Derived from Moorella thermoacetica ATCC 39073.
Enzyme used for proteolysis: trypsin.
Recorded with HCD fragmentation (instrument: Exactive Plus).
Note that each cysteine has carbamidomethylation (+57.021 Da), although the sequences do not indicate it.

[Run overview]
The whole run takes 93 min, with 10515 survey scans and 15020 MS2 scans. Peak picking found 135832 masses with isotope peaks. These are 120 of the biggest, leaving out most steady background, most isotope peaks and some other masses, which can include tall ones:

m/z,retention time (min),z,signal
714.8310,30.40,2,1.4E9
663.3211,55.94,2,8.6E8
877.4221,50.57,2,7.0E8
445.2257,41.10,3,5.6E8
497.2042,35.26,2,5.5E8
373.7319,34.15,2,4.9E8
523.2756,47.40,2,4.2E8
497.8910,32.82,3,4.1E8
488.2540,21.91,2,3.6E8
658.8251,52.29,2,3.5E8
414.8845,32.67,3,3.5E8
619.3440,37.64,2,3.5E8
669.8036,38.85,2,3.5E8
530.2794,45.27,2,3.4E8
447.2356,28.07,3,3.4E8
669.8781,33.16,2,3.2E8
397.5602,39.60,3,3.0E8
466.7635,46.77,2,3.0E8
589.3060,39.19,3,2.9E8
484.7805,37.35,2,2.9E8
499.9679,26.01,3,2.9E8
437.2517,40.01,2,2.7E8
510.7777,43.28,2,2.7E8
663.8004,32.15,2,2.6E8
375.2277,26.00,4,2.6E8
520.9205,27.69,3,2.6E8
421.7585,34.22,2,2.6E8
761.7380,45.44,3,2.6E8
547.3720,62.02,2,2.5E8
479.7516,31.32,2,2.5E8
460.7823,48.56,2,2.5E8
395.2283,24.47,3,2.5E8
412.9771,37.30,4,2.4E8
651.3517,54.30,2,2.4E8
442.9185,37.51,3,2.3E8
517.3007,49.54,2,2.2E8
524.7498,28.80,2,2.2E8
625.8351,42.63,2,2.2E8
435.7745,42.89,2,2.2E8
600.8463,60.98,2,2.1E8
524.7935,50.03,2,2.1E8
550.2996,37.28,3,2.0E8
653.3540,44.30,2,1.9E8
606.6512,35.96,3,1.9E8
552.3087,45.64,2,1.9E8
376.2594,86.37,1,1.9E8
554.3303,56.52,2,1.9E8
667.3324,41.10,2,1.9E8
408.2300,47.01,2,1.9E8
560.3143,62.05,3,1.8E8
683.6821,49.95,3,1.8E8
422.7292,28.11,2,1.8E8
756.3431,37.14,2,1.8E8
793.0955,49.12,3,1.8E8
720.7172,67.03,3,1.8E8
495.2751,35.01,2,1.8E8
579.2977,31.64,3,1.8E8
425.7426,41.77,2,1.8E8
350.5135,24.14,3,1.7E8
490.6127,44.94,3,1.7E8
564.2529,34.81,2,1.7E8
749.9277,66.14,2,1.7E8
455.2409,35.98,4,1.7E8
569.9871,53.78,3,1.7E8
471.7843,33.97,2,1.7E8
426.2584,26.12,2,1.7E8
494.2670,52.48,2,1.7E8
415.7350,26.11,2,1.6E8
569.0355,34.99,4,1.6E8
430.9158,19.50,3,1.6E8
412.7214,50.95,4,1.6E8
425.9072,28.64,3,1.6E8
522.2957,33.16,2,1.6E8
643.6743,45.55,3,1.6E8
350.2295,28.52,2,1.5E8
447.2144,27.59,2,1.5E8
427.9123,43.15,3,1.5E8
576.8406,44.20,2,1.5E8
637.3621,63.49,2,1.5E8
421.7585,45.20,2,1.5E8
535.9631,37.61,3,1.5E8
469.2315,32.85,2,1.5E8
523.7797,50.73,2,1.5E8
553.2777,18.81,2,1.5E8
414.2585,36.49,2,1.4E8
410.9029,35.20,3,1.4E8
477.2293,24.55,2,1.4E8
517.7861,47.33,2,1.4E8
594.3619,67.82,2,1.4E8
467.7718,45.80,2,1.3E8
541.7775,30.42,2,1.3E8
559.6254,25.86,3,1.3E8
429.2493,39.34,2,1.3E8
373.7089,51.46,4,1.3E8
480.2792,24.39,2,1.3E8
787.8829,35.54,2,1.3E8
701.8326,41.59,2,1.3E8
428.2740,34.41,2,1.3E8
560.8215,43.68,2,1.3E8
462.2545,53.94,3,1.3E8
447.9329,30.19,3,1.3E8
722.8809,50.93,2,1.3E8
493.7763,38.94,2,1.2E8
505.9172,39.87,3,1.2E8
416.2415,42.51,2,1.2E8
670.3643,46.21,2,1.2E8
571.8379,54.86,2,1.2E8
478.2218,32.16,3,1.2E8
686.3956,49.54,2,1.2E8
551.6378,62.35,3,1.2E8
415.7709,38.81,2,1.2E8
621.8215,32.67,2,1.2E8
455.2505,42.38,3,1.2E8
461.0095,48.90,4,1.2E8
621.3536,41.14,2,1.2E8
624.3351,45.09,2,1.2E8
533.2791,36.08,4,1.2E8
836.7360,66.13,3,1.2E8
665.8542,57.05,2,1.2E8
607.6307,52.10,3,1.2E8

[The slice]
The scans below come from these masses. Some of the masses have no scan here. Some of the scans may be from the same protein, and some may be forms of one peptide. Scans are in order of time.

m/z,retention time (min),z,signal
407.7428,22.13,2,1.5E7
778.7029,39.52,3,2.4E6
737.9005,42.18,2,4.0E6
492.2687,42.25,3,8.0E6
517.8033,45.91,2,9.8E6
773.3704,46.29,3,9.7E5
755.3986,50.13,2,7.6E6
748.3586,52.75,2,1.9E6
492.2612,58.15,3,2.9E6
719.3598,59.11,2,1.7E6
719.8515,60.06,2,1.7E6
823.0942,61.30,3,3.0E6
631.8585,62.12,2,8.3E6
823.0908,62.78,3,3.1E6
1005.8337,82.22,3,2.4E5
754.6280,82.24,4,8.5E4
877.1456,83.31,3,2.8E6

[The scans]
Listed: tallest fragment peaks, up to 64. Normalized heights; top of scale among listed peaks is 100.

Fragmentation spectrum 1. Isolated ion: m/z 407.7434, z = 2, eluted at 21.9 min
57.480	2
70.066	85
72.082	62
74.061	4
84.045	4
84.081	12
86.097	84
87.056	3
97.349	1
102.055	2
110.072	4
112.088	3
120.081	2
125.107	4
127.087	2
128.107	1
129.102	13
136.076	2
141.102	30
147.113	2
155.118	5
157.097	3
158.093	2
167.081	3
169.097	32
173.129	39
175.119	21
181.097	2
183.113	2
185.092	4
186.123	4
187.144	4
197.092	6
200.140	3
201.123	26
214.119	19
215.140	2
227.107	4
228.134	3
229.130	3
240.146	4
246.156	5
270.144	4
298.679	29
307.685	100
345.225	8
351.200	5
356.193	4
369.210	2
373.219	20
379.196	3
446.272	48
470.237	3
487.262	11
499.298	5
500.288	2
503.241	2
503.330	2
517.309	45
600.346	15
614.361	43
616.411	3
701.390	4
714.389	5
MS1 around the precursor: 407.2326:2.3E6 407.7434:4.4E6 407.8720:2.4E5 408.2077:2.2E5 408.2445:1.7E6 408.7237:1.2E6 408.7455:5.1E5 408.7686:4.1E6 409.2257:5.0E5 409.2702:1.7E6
Assignment: LSPATVAR
Posterior probability: 0.99
Next best: n/a
From: Probable glycine dehydrogenase (decarboxylating) subunit 1 (gcvPA, Q2RH48)
What each peak is:
y1: 175.12
y2: 246.16
y3: 345.23
y4: 446.27
y5: 517.31
y6: 614.36
y6++: 307.69
y7: 701.39
y7++: 351.20
b2: 201.12
b4: 369.21
y1-NH3: 158.09
y2-NH3: 229.13
y5-H2O: 499.30
y5-NH3: 500.29
y6-H2O++: 298.68
b2-H2O: 183.11
a2: 173.13
PA-CO internal: 141.10
SP-CO internal: 157.10
SP-H2O internal: 167.08
PA internal: 169.10
SP internal: 185.09
PAT internal: 270.14
P immonium: 70.07
V immonium: 72.08
T immonium: 74.06
L/I immonium: 86.10
R-NH3 immonium: 112.09

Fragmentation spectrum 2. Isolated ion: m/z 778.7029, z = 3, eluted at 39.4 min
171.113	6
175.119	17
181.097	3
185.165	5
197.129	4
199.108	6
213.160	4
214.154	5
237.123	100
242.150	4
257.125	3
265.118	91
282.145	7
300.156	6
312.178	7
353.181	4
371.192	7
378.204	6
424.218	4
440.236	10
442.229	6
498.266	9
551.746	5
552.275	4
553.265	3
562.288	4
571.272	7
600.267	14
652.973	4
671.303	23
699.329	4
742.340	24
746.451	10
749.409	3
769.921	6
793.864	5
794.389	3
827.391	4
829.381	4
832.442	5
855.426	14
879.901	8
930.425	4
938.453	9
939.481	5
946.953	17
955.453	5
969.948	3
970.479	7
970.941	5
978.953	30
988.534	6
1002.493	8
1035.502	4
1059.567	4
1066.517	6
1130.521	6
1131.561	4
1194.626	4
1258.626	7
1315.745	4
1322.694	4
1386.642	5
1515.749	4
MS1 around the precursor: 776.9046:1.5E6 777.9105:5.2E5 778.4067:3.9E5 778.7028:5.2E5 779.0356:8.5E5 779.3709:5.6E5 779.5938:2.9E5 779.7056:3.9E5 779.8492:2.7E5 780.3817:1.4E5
Assignment: TYIPTTAAEQQQM(+15.99)LAACGAHR
Posterior probability: 0.99
Next best: n/a
From: Probable glycine dehydrogenase (decarboxylating) subunit 1 (gcvPA, Q2RH48)
What each peak is:
y1: 175.12
y2: 312.18
y4: 440.24
y5: 600.27
y6: 671.30
y7: 742.34
y8: 855.43
y10: 1130.52
y12: 1386.64
y14++: 793.86
y15++: 829.38
y16++: 879.90
y17++: 930.43
y18++: 978.95
y18+++: 652.97
y19++: 1035.50
b2: 265.12
b3: 378.20
y10-CH4SO: 1066.52
y18-CH4SO++: 946.95
y18-H2O++: 969.95
a2: 237.12
PT-CO internal: 171.11
PT-H2O internal: 181.10
PT internal: 199.11
QQ internal: 257.13
PTT-H2O internal: 282.15
PTT internal: 300.16
PTTA internal: 371.19
PTTAA internal: 442.23
PTTAAE internal: 571.27

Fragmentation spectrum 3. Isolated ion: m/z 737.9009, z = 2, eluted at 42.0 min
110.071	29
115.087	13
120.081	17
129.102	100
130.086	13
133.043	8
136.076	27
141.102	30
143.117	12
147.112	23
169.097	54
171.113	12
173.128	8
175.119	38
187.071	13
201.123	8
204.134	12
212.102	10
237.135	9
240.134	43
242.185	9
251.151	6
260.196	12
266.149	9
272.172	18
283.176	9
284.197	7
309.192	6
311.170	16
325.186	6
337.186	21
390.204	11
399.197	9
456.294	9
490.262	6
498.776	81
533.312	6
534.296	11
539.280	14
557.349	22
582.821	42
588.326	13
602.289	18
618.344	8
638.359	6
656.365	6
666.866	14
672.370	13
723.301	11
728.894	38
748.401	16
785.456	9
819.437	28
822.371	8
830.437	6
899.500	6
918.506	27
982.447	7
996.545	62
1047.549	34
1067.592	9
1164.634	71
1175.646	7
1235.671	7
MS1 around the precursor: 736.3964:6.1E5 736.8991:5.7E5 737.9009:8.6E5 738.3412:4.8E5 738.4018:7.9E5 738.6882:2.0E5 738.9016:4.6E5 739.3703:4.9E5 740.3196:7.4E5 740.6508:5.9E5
Assignment: EGLKEVASQCLLK
Posterior probability: 0.99
Next best: n/a
From: Probable glycine dehydrogenase (decarboxylating) subunit 1 (gcvPA, Q2RH48)
What each peak is:
y1: 147.11
y2: 260.20
y4: 533.31
y6: 748.40
y7: 819.44
y8: 918.51
y9: 1047.55
y10: 1175.65
y10++: 588.33
b2: 187.07
b6: 656.37
y1-H2O: 129.10
y1-NH3: 130.09
y2-H2O: 242.19
b5-H2O: 539.28
precursor-H2O++: 728.89
C(cam) immonium: 133.04

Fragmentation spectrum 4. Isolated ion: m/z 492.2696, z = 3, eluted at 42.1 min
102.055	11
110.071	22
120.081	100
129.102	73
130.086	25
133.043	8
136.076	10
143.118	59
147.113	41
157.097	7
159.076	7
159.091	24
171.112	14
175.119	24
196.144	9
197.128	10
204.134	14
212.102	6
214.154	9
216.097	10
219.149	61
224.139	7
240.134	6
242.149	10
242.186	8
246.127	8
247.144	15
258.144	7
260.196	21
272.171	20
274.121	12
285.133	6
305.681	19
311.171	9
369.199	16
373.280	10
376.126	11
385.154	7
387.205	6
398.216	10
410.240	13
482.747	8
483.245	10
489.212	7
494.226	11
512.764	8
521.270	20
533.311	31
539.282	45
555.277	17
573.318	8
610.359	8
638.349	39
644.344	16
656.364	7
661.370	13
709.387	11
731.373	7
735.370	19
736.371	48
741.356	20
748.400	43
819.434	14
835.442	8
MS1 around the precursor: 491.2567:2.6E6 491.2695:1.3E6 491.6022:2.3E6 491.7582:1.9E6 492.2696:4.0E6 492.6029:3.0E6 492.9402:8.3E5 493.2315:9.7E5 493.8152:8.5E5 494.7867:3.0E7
The same neutral mass as scan 3, at another charge and at about the same time. The peaks in common include scan 3's b6, y1, y2, y4, y6 and y7.
Assignment: EGLKEVASQCLLK
Posterior probability: 0.99
Next best: n/a
From: Probable glycine dehydrogenase (decarboxylating) subunit 1 (gcvPA, Q2RH48)
What each peak is:
y1: 147.11
y2: 260.20
y3: 373.28
y4: 533.31
y5: 661.37
y6: 748.40
y7: 819.43
b6: 656.36
y1-H2O: 129.10
y1-NH3: 130.09
y2-H2O: 242.19
y5-NH3: 644.34
y6-NH3: 731.37
b4-H2O: 410.24
b5-H2O: 539.28
b6-H2O: 638.35
b7-H2O: 709.39
a1: 102.06
a2: 159.08
VAS-H2O internal: 240.13
VAS internal: 258.14
SQC internal: 376.13
CLL internal: 387.21
SQCL internal: 489.21
C(cam) immonium: 133.04

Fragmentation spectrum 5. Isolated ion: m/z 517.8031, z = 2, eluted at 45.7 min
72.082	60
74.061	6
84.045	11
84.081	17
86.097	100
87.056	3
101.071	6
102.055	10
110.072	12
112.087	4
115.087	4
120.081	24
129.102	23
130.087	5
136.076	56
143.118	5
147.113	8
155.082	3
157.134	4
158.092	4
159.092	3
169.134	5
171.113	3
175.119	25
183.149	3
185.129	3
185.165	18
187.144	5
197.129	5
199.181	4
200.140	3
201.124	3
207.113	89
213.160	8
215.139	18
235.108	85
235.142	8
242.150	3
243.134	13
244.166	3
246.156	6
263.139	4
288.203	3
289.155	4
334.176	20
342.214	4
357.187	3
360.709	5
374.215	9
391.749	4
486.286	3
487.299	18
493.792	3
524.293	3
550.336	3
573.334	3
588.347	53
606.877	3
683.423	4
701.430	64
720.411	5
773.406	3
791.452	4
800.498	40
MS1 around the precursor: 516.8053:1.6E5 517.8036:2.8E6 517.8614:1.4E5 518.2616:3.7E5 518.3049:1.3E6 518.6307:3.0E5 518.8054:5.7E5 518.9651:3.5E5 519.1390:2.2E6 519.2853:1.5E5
Assignment: AYVLTLQAR
Posterior probability: 0.99
Next best: n/a
From: Probable glycine dehydrogenase (decarboxylating) subunit 1 (gcvPA, Q2RH48)
What each peak is:
y1: 175.12
y2: 246.16
y3: 374.22
y4: 487.30
y5: 588.35
y6: 701.43
y7: 800.50
b2: 235.11
b3: 334.18
y1-NH3: 158.09
y3-NH3: 357.19
y6-H2O: 683.42
y6-H2O++: 342.21
y7-H2O++: 391.75
a2: 207.11
VL-CO internal: 185.17
LT-CO internal: 187.14
LT-H2O internal: 197.13
VL internal: 213.16
LT internal: 215.14
LQ internal: 242.15
YV internal: 263.14
V immonium: 72.08
T immonium: 74.06
Q-NH3 immonium: 84.05
L/I immonium: 86.10
Q immonium: 101.07
R-NH3 immonium: 112.09
Y immonium: 136.08

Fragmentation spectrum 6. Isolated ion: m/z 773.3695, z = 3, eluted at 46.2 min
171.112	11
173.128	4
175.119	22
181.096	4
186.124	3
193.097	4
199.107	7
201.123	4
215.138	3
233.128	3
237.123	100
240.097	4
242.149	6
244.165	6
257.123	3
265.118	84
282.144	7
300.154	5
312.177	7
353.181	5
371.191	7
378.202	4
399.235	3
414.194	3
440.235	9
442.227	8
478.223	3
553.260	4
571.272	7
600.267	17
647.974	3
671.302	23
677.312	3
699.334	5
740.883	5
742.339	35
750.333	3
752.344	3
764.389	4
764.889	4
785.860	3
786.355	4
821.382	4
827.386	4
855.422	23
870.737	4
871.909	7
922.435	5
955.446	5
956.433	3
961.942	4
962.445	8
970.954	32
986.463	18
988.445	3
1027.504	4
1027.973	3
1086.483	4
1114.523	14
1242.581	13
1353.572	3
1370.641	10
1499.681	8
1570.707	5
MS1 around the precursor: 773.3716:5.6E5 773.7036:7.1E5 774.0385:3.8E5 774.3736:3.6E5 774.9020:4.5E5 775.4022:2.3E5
Against scan 2, the neutral mass is about 16.00 Da lighter. Shared peaks include scan 2's b3, y1, y2, y4, y5, y6, y7 and y8. Moved by the same mass, divided by the ion's charge: that scan's y10 to 1114.52, y12 to 1370.64, y14++ to 785.86, y15++ to 821.38, y16++ to 871.91.
Assignment: TYIPTTAAEQQQMLAACGAHR
Posterior probability: 0.99
Next best: n/a
From: Probable glycine dehydrogenase (decarboxylating) subunit 1 (gcvPA, Q2RH48)
What each peak is:
y1: 175.12
y2: 312.18
y4: 440.24
y5: 600.27
y6: 671.30
y7: 742.34
y8: 855.42
y9: 986.46
y10: 1114.52
y11: 1242.58
y12: 1370.64
y13: 1499.68
y14: 1570.71
y14++: 785.86
y15++: 821.38
y16++: 871.91
y17++: 922.44
y18++: 970.95
y19++: 1027.50
b2: 265.12
b3: 378.20
y12-NH3++: 677.31
y18-H2O++: 961.94
y18-NH3++: 962.45
a2: 237.12
PT-CO internal: 171.11
PT-H2O internal: 181.10
PT internal: 199.11
QQ internal: 257.12
PTT-H2O internal: 282.14
PTT internal: 300.15
PTTA internal: 371.19
PTTAA internal: 442.23
PTTAAE internal: 571.27
y14++ iso1: 786.36

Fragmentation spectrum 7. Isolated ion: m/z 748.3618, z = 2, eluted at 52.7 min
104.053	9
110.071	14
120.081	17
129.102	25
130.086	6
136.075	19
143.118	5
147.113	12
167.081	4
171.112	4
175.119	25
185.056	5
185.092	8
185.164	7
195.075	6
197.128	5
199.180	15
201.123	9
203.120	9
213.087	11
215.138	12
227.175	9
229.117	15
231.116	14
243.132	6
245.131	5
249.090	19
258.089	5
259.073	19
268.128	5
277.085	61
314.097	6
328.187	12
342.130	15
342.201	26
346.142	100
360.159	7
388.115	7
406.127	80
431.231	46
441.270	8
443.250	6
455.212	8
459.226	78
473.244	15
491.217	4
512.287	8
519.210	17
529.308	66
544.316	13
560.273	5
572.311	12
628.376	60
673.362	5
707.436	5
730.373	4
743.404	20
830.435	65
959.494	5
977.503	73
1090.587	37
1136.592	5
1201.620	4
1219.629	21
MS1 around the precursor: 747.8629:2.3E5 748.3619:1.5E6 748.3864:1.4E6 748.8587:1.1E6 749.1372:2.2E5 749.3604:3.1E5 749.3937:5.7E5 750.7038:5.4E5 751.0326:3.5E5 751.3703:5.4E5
Assignment: M(+15.99)EELFSDVPASVR
Posterior probability: 0.99
Next best: n/a
From: Probable glycine dehydrogenase (decarboxylating) subunit 1 (gcvPA, Q2RH48)
What each peak is:
y1: 175.12
y5: 529.31
y6: 628.38
y7: 743.40
y8: 830.44
y9: 977.50
y10: 1090.59
y11: 1219.63
b2: 277.09
b3: 406.13
b4: 519.21
y5-NH3: 512.29
y9-H2O: 959.49
y11-H2O: 1201.62
b2-CH4SO: 213.09
b2-H2O: 259.07
b3-CH4SO: 342.13
b3-H2O: 388.12
b4-CH4SO: 455.21
a2: 249.09
a4: 491.22
VP internal: 197.13
EL-CO internal: 215.14
EL internal: 243.13
M immonium: 104.05
F immonium: 120.08

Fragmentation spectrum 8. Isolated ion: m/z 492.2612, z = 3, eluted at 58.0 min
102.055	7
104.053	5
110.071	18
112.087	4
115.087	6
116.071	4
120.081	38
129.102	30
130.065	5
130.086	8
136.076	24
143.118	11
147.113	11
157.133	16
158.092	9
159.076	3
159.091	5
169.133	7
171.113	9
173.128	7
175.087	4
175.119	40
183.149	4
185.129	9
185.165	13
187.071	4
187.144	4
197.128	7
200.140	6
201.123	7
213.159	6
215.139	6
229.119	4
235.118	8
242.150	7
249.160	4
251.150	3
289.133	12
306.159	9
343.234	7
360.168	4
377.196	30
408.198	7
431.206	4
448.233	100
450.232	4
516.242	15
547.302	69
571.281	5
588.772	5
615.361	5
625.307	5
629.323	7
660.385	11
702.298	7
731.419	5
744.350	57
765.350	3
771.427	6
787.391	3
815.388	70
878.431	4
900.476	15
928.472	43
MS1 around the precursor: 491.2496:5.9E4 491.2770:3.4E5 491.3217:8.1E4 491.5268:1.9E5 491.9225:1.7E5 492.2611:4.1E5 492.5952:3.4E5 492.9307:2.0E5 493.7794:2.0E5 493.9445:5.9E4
Assignment: TREEIDALVAAMR
Posterior probability: 0.99
Next best: n/a
From: Probable glycine dehydrogenase (decarboxylating) subunit 1 (gcvPA, Q2RH48)
What each peak is:
y1: 175.12
y2: 306.16
y3: 377.20
y4: 448.23
y5: 547.30
y6: 660.39
y7: 731.42
b4: 516.24
b5: 629.32
b6: 744.35
b7: 815.39
b7++: 408.20
b8: 928.47
y1-NH3: 158.09
y2-NH3: 289.13
y3-NH3: 360.17
y4-NH3: 431.21
a7: 787.39
a8: 900.48
VA-CO internal: 143.12
AL-CO internal: 157.13
DA-CO internal: 159.08
VA internal: 171.11
AL internal: 185.13
LV-CO internal: 185.17
DA internal: 187.07
ID-CO internal: 201.12
LV internal: 213.16
ID internal: 229.12
VAA internal: 242.15
E immonium: 102.06
M immonium: 104.05
R-NH3 immonium: 112.09

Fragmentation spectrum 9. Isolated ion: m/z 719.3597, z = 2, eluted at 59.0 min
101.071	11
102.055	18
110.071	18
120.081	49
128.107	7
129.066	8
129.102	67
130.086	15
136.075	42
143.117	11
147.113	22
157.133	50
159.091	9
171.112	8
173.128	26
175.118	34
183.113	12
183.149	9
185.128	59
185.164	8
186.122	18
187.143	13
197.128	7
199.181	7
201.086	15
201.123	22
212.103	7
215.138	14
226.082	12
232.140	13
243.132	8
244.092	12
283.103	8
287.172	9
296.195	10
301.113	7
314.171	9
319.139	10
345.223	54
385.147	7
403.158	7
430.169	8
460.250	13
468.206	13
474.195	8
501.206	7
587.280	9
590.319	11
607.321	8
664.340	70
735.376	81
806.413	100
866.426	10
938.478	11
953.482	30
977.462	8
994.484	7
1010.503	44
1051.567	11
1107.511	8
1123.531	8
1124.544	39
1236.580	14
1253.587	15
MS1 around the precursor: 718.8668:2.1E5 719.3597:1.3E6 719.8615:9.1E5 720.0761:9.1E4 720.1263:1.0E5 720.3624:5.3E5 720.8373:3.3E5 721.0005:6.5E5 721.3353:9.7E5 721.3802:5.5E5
Assignment: LAENGFAAGFDLGR
Posterior probability: 0.99
Next best: n/a
From: Probable glycine dehydrogenase (decarboxylating) subunit 1 (gcvPA, Q2RH48)
What each peak is:
y1: 175.12
y2: 232.14
y3: 345.22
y4: 460.25
y5: 607.32
y6: 664.34
y7: 735.38
y8: 806.41
y9: 953.48
y10: 1010.50
y11: 1124.54
y12: 1253.59
b2: 185.13
b3: 314.17
y11-NH3: 1107.51
b5-NH3: 468.21
a2: 157.13
AG-CO internal: 101.07
AG internal: 129.07
LG-CO internal: 143.12
LG internal: 171.11
AE internal: 201.09
EN-H2O internal: 226.08
EN internal: 244.09
ENG-H2O internal: 283.10
ENG internal: 301.11
NGF internal: 319.14
E immonium: 102.06
F immonium: 120.08

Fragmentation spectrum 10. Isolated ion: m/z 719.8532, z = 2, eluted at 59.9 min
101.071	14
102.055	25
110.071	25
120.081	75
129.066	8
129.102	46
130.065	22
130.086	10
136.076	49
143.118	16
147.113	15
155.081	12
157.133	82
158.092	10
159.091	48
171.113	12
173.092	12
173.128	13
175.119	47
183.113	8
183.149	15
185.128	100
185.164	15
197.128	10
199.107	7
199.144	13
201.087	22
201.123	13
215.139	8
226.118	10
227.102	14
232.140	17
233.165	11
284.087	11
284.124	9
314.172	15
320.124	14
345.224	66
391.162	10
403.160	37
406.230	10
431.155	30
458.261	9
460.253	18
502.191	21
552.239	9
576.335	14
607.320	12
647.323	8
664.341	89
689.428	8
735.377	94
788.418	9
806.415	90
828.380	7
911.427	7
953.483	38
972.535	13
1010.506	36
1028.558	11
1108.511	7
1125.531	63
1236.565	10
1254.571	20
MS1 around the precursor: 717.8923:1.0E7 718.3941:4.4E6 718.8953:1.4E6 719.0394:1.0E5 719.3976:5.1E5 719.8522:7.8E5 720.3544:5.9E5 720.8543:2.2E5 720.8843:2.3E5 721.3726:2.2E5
Against scan 9, the neutral mass is about 0.99 Da heavier. Recurring here: that scan's y3, y4, y5, y6, y7, y8, y9 and y10. Moved by the same mass: scan 9's y11 to 1125.53, y12 to 1254.57.
Assignment: LAEN(+0.98)GFAAGFDLGR
Posterior probability: 0.99
Next best: n/a
From: Probable glycine dehydrogenase (decarboxylating) subunit 1 (gcvPA, Q2RH48)
What each peak is:
y1: 175.12
y2: 232.14
y3: 345.22
y4: 460.25
y5: 607.32
y6: 664.34
y7: 735.38
y8: 806.42
y9: 953.48
y10: 1010.51
y11: 1125.53
y12: 1254.57
b2: 185.13
b3: 314.17
y1-NH3: 158.09
y11-NH3: 1108.51
y12-H2O: 1236.57
a2: 157.13
AG-CO internal: 101.07
AG internal: 129.07
LG-CO internal: 143.12
LG internal: 171.11
AE-CO internal: 173.09
AE internal: 201.09
N(+0.98)GF internal: 320.12
N(+0.98)GFA internal: 391.16
E immonium: 102.06
F immonium: 120.08

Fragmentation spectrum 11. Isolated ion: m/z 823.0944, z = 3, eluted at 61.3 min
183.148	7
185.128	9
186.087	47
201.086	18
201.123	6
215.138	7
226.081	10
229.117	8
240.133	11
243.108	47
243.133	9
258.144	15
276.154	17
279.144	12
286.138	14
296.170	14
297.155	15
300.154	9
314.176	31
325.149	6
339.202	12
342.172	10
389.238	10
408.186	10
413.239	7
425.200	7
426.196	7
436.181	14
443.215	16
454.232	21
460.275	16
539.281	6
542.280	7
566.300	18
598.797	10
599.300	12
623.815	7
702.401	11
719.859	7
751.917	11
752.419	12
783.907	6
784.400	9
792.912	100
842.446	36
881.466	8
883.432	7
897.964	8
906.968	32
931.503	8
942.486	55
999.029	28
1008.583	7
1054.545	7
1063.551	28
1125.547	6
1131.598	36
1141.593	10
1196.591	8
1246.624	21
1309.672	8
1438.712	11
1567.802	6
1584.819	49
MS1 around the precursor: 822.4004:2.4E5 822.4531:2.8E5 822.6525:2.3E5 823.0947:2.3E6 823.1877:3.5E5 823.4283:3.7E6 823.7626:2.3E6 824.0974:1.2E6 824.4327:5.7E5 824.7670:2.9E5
Assignment: GQGVELAEVPLQDGRTDLEALEK
Posterior probability: 0.99
Next best: n/a
From: Probable glycine dehydrogenase (decarboxylating) subunit 1 (gcvPA, Q2RH48)
What each peak is:
y2: 276.15
y3: 389.24
y4: 460.28
y6: 702.40
y10: 1131.60
y10++: 566.30
y11: 1246.62
y11++: 623.82
y14: 1584.82
y14++: 792.91
y15++: 842.45
y16++: 906.97
y17++: 942.49
y18++: 999.03
y19++: 1063.55
y21++: 1141.59
b2: 186.09
b3: 243.11
b4: 342.17
b17++: 883.43
y2-H2O: 258.14
y14-NH3: 1567.80
y14-H2O++: 783.91
y14-NH3++: 784.40
y16-H2O++: 897.96
y19-H2O++: 1054.55
b3-NH3: 226.08
b4-NH3: 325.15
LA internal: 185.13
AE internal: 201.09
VE-CO internal: 201.12
EL-CO internal: 215.14
VE internal: 229.12
EL internal: 243.13
GVE internal: 286.14
AEV internal: 300.15
PLQ internal: 339.20
VELA internal: 413.24
ELAE internal: 443.22
PLQD internal: 454.23

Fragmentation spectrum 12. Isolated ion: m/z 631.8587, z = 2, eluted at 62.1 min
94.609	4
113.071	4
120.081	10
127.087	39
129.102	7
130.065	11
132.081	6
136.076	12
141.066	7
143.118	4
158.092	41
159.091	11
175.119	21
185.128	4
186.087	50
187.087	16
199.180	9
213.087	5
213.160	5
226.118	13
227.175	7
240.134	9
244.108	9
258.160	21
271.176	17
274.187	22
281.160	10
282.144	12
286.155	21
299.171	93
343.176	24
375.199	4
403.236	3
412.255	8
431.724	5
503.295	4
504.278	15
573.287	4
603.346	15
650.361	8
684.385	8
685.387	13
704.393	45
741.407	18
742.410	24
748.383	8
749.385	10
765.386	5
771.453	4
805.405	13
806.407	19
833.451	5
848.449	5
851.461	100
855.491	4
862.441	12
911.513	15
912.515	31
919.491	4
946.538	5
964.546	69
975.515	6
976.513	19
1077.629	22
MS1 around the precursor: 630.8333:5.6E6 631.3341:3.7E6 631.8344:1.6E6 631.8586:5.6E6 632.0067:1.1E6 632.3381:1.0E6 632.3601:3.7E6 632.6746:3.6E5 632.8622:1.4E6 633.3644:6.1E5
Assignment: NALLFTVTEVR
Posterior probability: 0.99
Next best: n/a
From: Probable glycine dehydrogenase (decarboxylating) subunit 1 (gcvPA, Q2RH48)
What each peak is:
y1: 175.12
y2: 274.19
y4: 504.28
y5: 603.35
y6: 704.39
y7: 851.46
y8: 964.55
y9: 1077.63
b2: 186.09
b3: 299.17
b4: 412.26
y7-H2O: 833.45
y8-H2O: 946.54
b3-H2O: 281.16
b3-NH3: 282.14
b7-NH3: 742.41
a2: 158.09
a3: 271.18
AL internal: 185.13
LL-CO internal: 199.18
LL internal: 227.18
F immonium: 120.08
Likely interfering peptide: VWGIGPVVMM(+15.99)R, 2+, precursor 630.83. Ions: b2 286.16, b3 343.18, y6 748.38, y7 805.41, y9 975.52

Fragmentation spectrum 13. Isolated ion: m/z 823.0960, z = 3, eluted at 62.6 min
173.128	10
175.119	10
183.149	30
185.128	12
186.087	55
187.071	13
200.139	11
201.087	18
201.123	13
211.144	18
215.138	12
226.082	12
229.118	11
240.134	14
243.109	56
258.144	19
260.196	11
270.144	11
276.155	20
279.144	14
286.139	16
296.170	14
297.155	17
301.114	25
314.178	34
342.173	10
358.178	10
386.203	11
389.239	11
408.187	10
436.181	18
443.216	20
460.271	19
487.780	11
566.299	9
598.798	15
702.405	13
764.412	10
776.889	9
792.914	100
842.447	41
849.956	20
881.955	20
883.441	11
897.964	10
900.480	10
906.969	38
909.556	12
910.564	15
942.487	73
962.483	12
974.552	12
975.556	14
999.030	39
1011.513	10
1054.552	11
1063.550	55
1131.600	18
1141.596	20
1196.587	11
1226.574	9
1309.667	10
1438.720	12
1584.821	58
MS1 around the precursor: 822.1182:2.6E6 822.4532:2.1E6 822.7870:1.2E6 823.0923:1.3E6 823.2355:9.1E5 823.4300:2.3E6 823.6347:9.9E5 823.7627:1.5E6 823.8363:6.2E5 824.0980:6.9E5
The same precursor as scan 11. Recurring here: scan 11's y14, y14++, y15++, y16++, y17++, y18++, y19++ and y21++.
Assignment: GQGVELAEVPLQDGRTDLEALEK
Posterior probability: 0.99
Next best: n/a
From: Probable glycine dehydrogenase (decarboxylating) subunit 1 (gcvPA, Q2RH48)
What each peak is:
y2: 276.16
y3: 389.24
y4: 460.27
y6: 702.41
y10: 1131.60
y10++: 566.30
y14: 1584.82
y14++: 792.91
y15++: 842.45
y16++: 906.97
y17++: 942.49
y18++: 999.03
y19++: 1063.55
y21++: 1141.60
b2: 186.09
b3: 243.11
b4: 342.17
y2-H2O: 258.14
y16-H2O++: 897.96
y19-H2O++: 1054.55
b3-NH3: 226.08
b10-H2O: 962.48
PL-CO internal: 183.15
LA internal: 185.13
AE internal: 201.09
VE-CO internal: 201.12
PL internal: 211.14
VE internal: 229.12
GVE internal: 286.14
QDG internal: 301.11
ELAE internal: 443.22

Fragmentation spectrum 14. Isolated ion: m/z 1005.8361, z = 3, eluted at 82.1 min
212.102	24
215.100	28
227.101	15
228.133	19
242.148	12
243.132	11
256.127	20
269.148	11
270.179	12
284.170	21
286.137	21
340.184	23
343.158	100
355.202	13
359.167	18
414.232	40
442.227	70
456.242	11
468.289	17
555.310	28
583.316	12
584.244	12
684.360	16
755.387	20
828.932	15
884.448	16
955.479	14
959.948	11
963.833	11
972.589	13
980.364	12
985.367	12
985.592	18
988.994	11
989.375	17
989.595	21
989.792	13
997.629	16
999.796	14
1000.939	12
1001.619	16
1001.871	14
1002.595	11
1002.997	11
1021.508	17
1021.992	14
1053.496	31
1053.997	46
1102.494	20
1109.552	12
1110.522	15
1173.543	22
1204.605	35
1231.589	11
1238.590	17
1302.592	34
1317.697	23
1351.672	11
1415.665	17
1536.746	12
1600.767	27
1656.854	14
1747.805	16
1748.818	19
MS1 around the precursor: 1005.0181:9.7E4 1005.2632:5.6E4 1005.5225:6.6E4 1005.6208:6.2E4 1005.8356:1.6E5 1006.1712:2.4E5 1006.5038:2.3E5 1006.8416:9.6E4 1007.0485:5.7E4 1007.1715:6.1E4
Assignment: DVAGVILQNPNFFGQIEAM(+15.99)AEATDLAHK
Posterior probability: 0.99
Next best: n/a
From: Probable glycine dehydrogenase (decarboxylating) subunit 1 (gcvPA, Q2RH48)
What each peak is:
y2: 284.17
y3: 355.20
y4: 468.29
y5: 583.32
y6: 684.36
y8: 884.45
y9: 955.48
y11: 1173.54
y12: 1302.59
y13: 1415.67
y15: 1600.77
y16: 1747.81
y19++: 1053.50
y20++: 1110.52
b2: 215.10
b3: 286.14
b4: 343.16
b5: 442.23
b6: 555.31
y11-CH4SO: 1109.55
y12-CH4SO: 1238.59
y13-CH4SO: 1351.67
y15-CH4SO: 1536.75
a5: 414.23
NP internal: 212.10
VAG internal: 228.13
LQ internal: 242.15
IE internal: 243.13
GVI internal: 270.18
PNF internal: 359.17
y19++ iso1: 1054.00
y16 iso1: 1748.82

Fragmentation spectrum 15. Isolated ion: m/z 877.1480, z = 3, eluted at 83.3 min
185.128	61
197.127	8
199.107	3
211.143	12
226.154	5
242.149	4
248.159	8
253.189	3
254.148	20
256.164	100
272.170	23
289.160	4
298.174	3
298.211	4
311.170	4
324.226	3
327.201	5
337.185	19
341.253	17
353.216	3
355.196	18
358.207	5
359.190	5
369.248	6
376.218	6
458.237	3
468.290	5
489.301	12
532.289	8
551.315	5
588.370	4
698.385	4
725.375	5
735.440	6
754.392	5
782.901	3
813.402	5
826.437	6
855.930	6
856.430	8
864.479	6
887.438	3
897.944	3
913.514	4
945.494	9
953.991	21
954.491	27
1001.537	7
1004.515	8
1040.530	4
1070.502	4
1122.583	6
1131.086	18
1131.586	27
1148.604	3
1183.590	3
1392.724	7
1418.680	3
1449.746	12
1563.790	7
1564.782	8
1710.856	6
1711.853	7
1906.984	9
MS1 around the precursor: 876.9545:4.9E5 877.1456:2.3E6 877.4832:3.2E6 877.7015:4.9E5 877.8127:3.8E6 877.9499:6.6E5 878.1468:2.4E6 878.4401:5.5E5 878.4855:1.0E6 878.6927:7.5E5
Assignment: LAALPGVTPVFNGPFFHEFVLQTK
Posterior probability: 0.99
Next best: n/a
From: Probable glycine dehydrogenase (decarboxylating) subunit 1 (gcvPA, Q2RH48)
What each peak is:
y2: 248.16
y3: 376.22
y4: 489.30
y5: 588.37
y6: 735.44
y7: 864.48
y8: 1001.54
y9: 1148.60
y11: 1392.72
y12: 1449.75
y12++: 725.38
y13: 1563.79
y14: 1710.86
y14++: 855.93
y16: 1906.98
y16++: 953.99
y17++: 1004.52
y20++: 1131.09
b2: 185.13
b3: 256.16
b4: 369.25
y3-H2O: 358.21
y3-NH3: 359.19
y9-NH3: 1131.59
a4: 341.25
PV internal: 197.13
TP internal: 199.11
LP internal: 211.14
LQ internal: 242.15
PGV internal: 254.15
VTP internal: 298.17
AALP internal: 353.22
PGVT internal: 355.20
PVFN internal: 458.24
PGVTPV internal: 551.32
y14++ iso1: 856.43
y16++ iso1: 954.49
y13 iso1: 1564.78
y14 iso1: 1711.85

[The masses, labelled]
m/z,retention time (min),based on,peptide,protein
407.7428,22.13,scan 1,LSPATVAR,gcvPA
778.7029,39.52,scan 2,TYIPTTAAEQQQM(+15.99)LAACGAHR,gcvPA
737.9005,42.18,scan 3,EGLKEVASQCLLK,gcvPA
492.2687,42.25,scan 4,EGLKEVASQCLLK,gcvPA
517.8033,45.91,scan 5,AYVLTLQAR,gcvPA
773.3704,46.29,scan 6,TYIPTTAAEQQQMLAACGAHR,gcvPA
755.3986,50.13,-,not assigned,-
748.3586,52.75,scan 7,M(+15.99)EELFSDVPASVR,gcvPA
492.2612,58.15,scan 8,TREEIDALVAAMR,gcvPA
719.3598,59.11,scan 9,LAENGFAAGFDLGR,gcvPA
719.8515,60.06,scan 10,LAEN(+0.98)GFAAGFDLGR,gcvPA
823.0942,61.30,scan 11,GQGVELAEVPLQDGRTDLEALEK,gcvPA
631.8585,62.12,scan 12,NALLFTVTEVR,gcvPA
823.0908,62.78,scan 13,GQGVELAEVPLQDGRTDLEALEK,gcvPA
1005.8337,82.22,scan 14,DVAGVILQNPNFFGQIEAM(+15.99)AEATDLAHK,gcvPA
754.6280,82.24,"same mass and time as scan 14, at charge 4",DVAGVILQNPNFFGQIEAM(+15.99)AEATDLAHK,gcvPA
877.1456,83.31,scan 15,LAALPGVTPVFNGPFFHEFVLQTK,gcvPA

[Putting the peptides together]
- Scans 1, 2, 3, 4, 5, 6, 7, 8, 9, 10, 11, 12, 13, 14 and 15: 11 peptides of Probable glycine dehydrogenase (decarboxylating) subunit 1 (gcvPA, Q2RH48). These scans cover residues 2-35, 173-195, 200-227, 302-310, 344-356, 364-395, 397-410 and 417-440 of its 444 residues.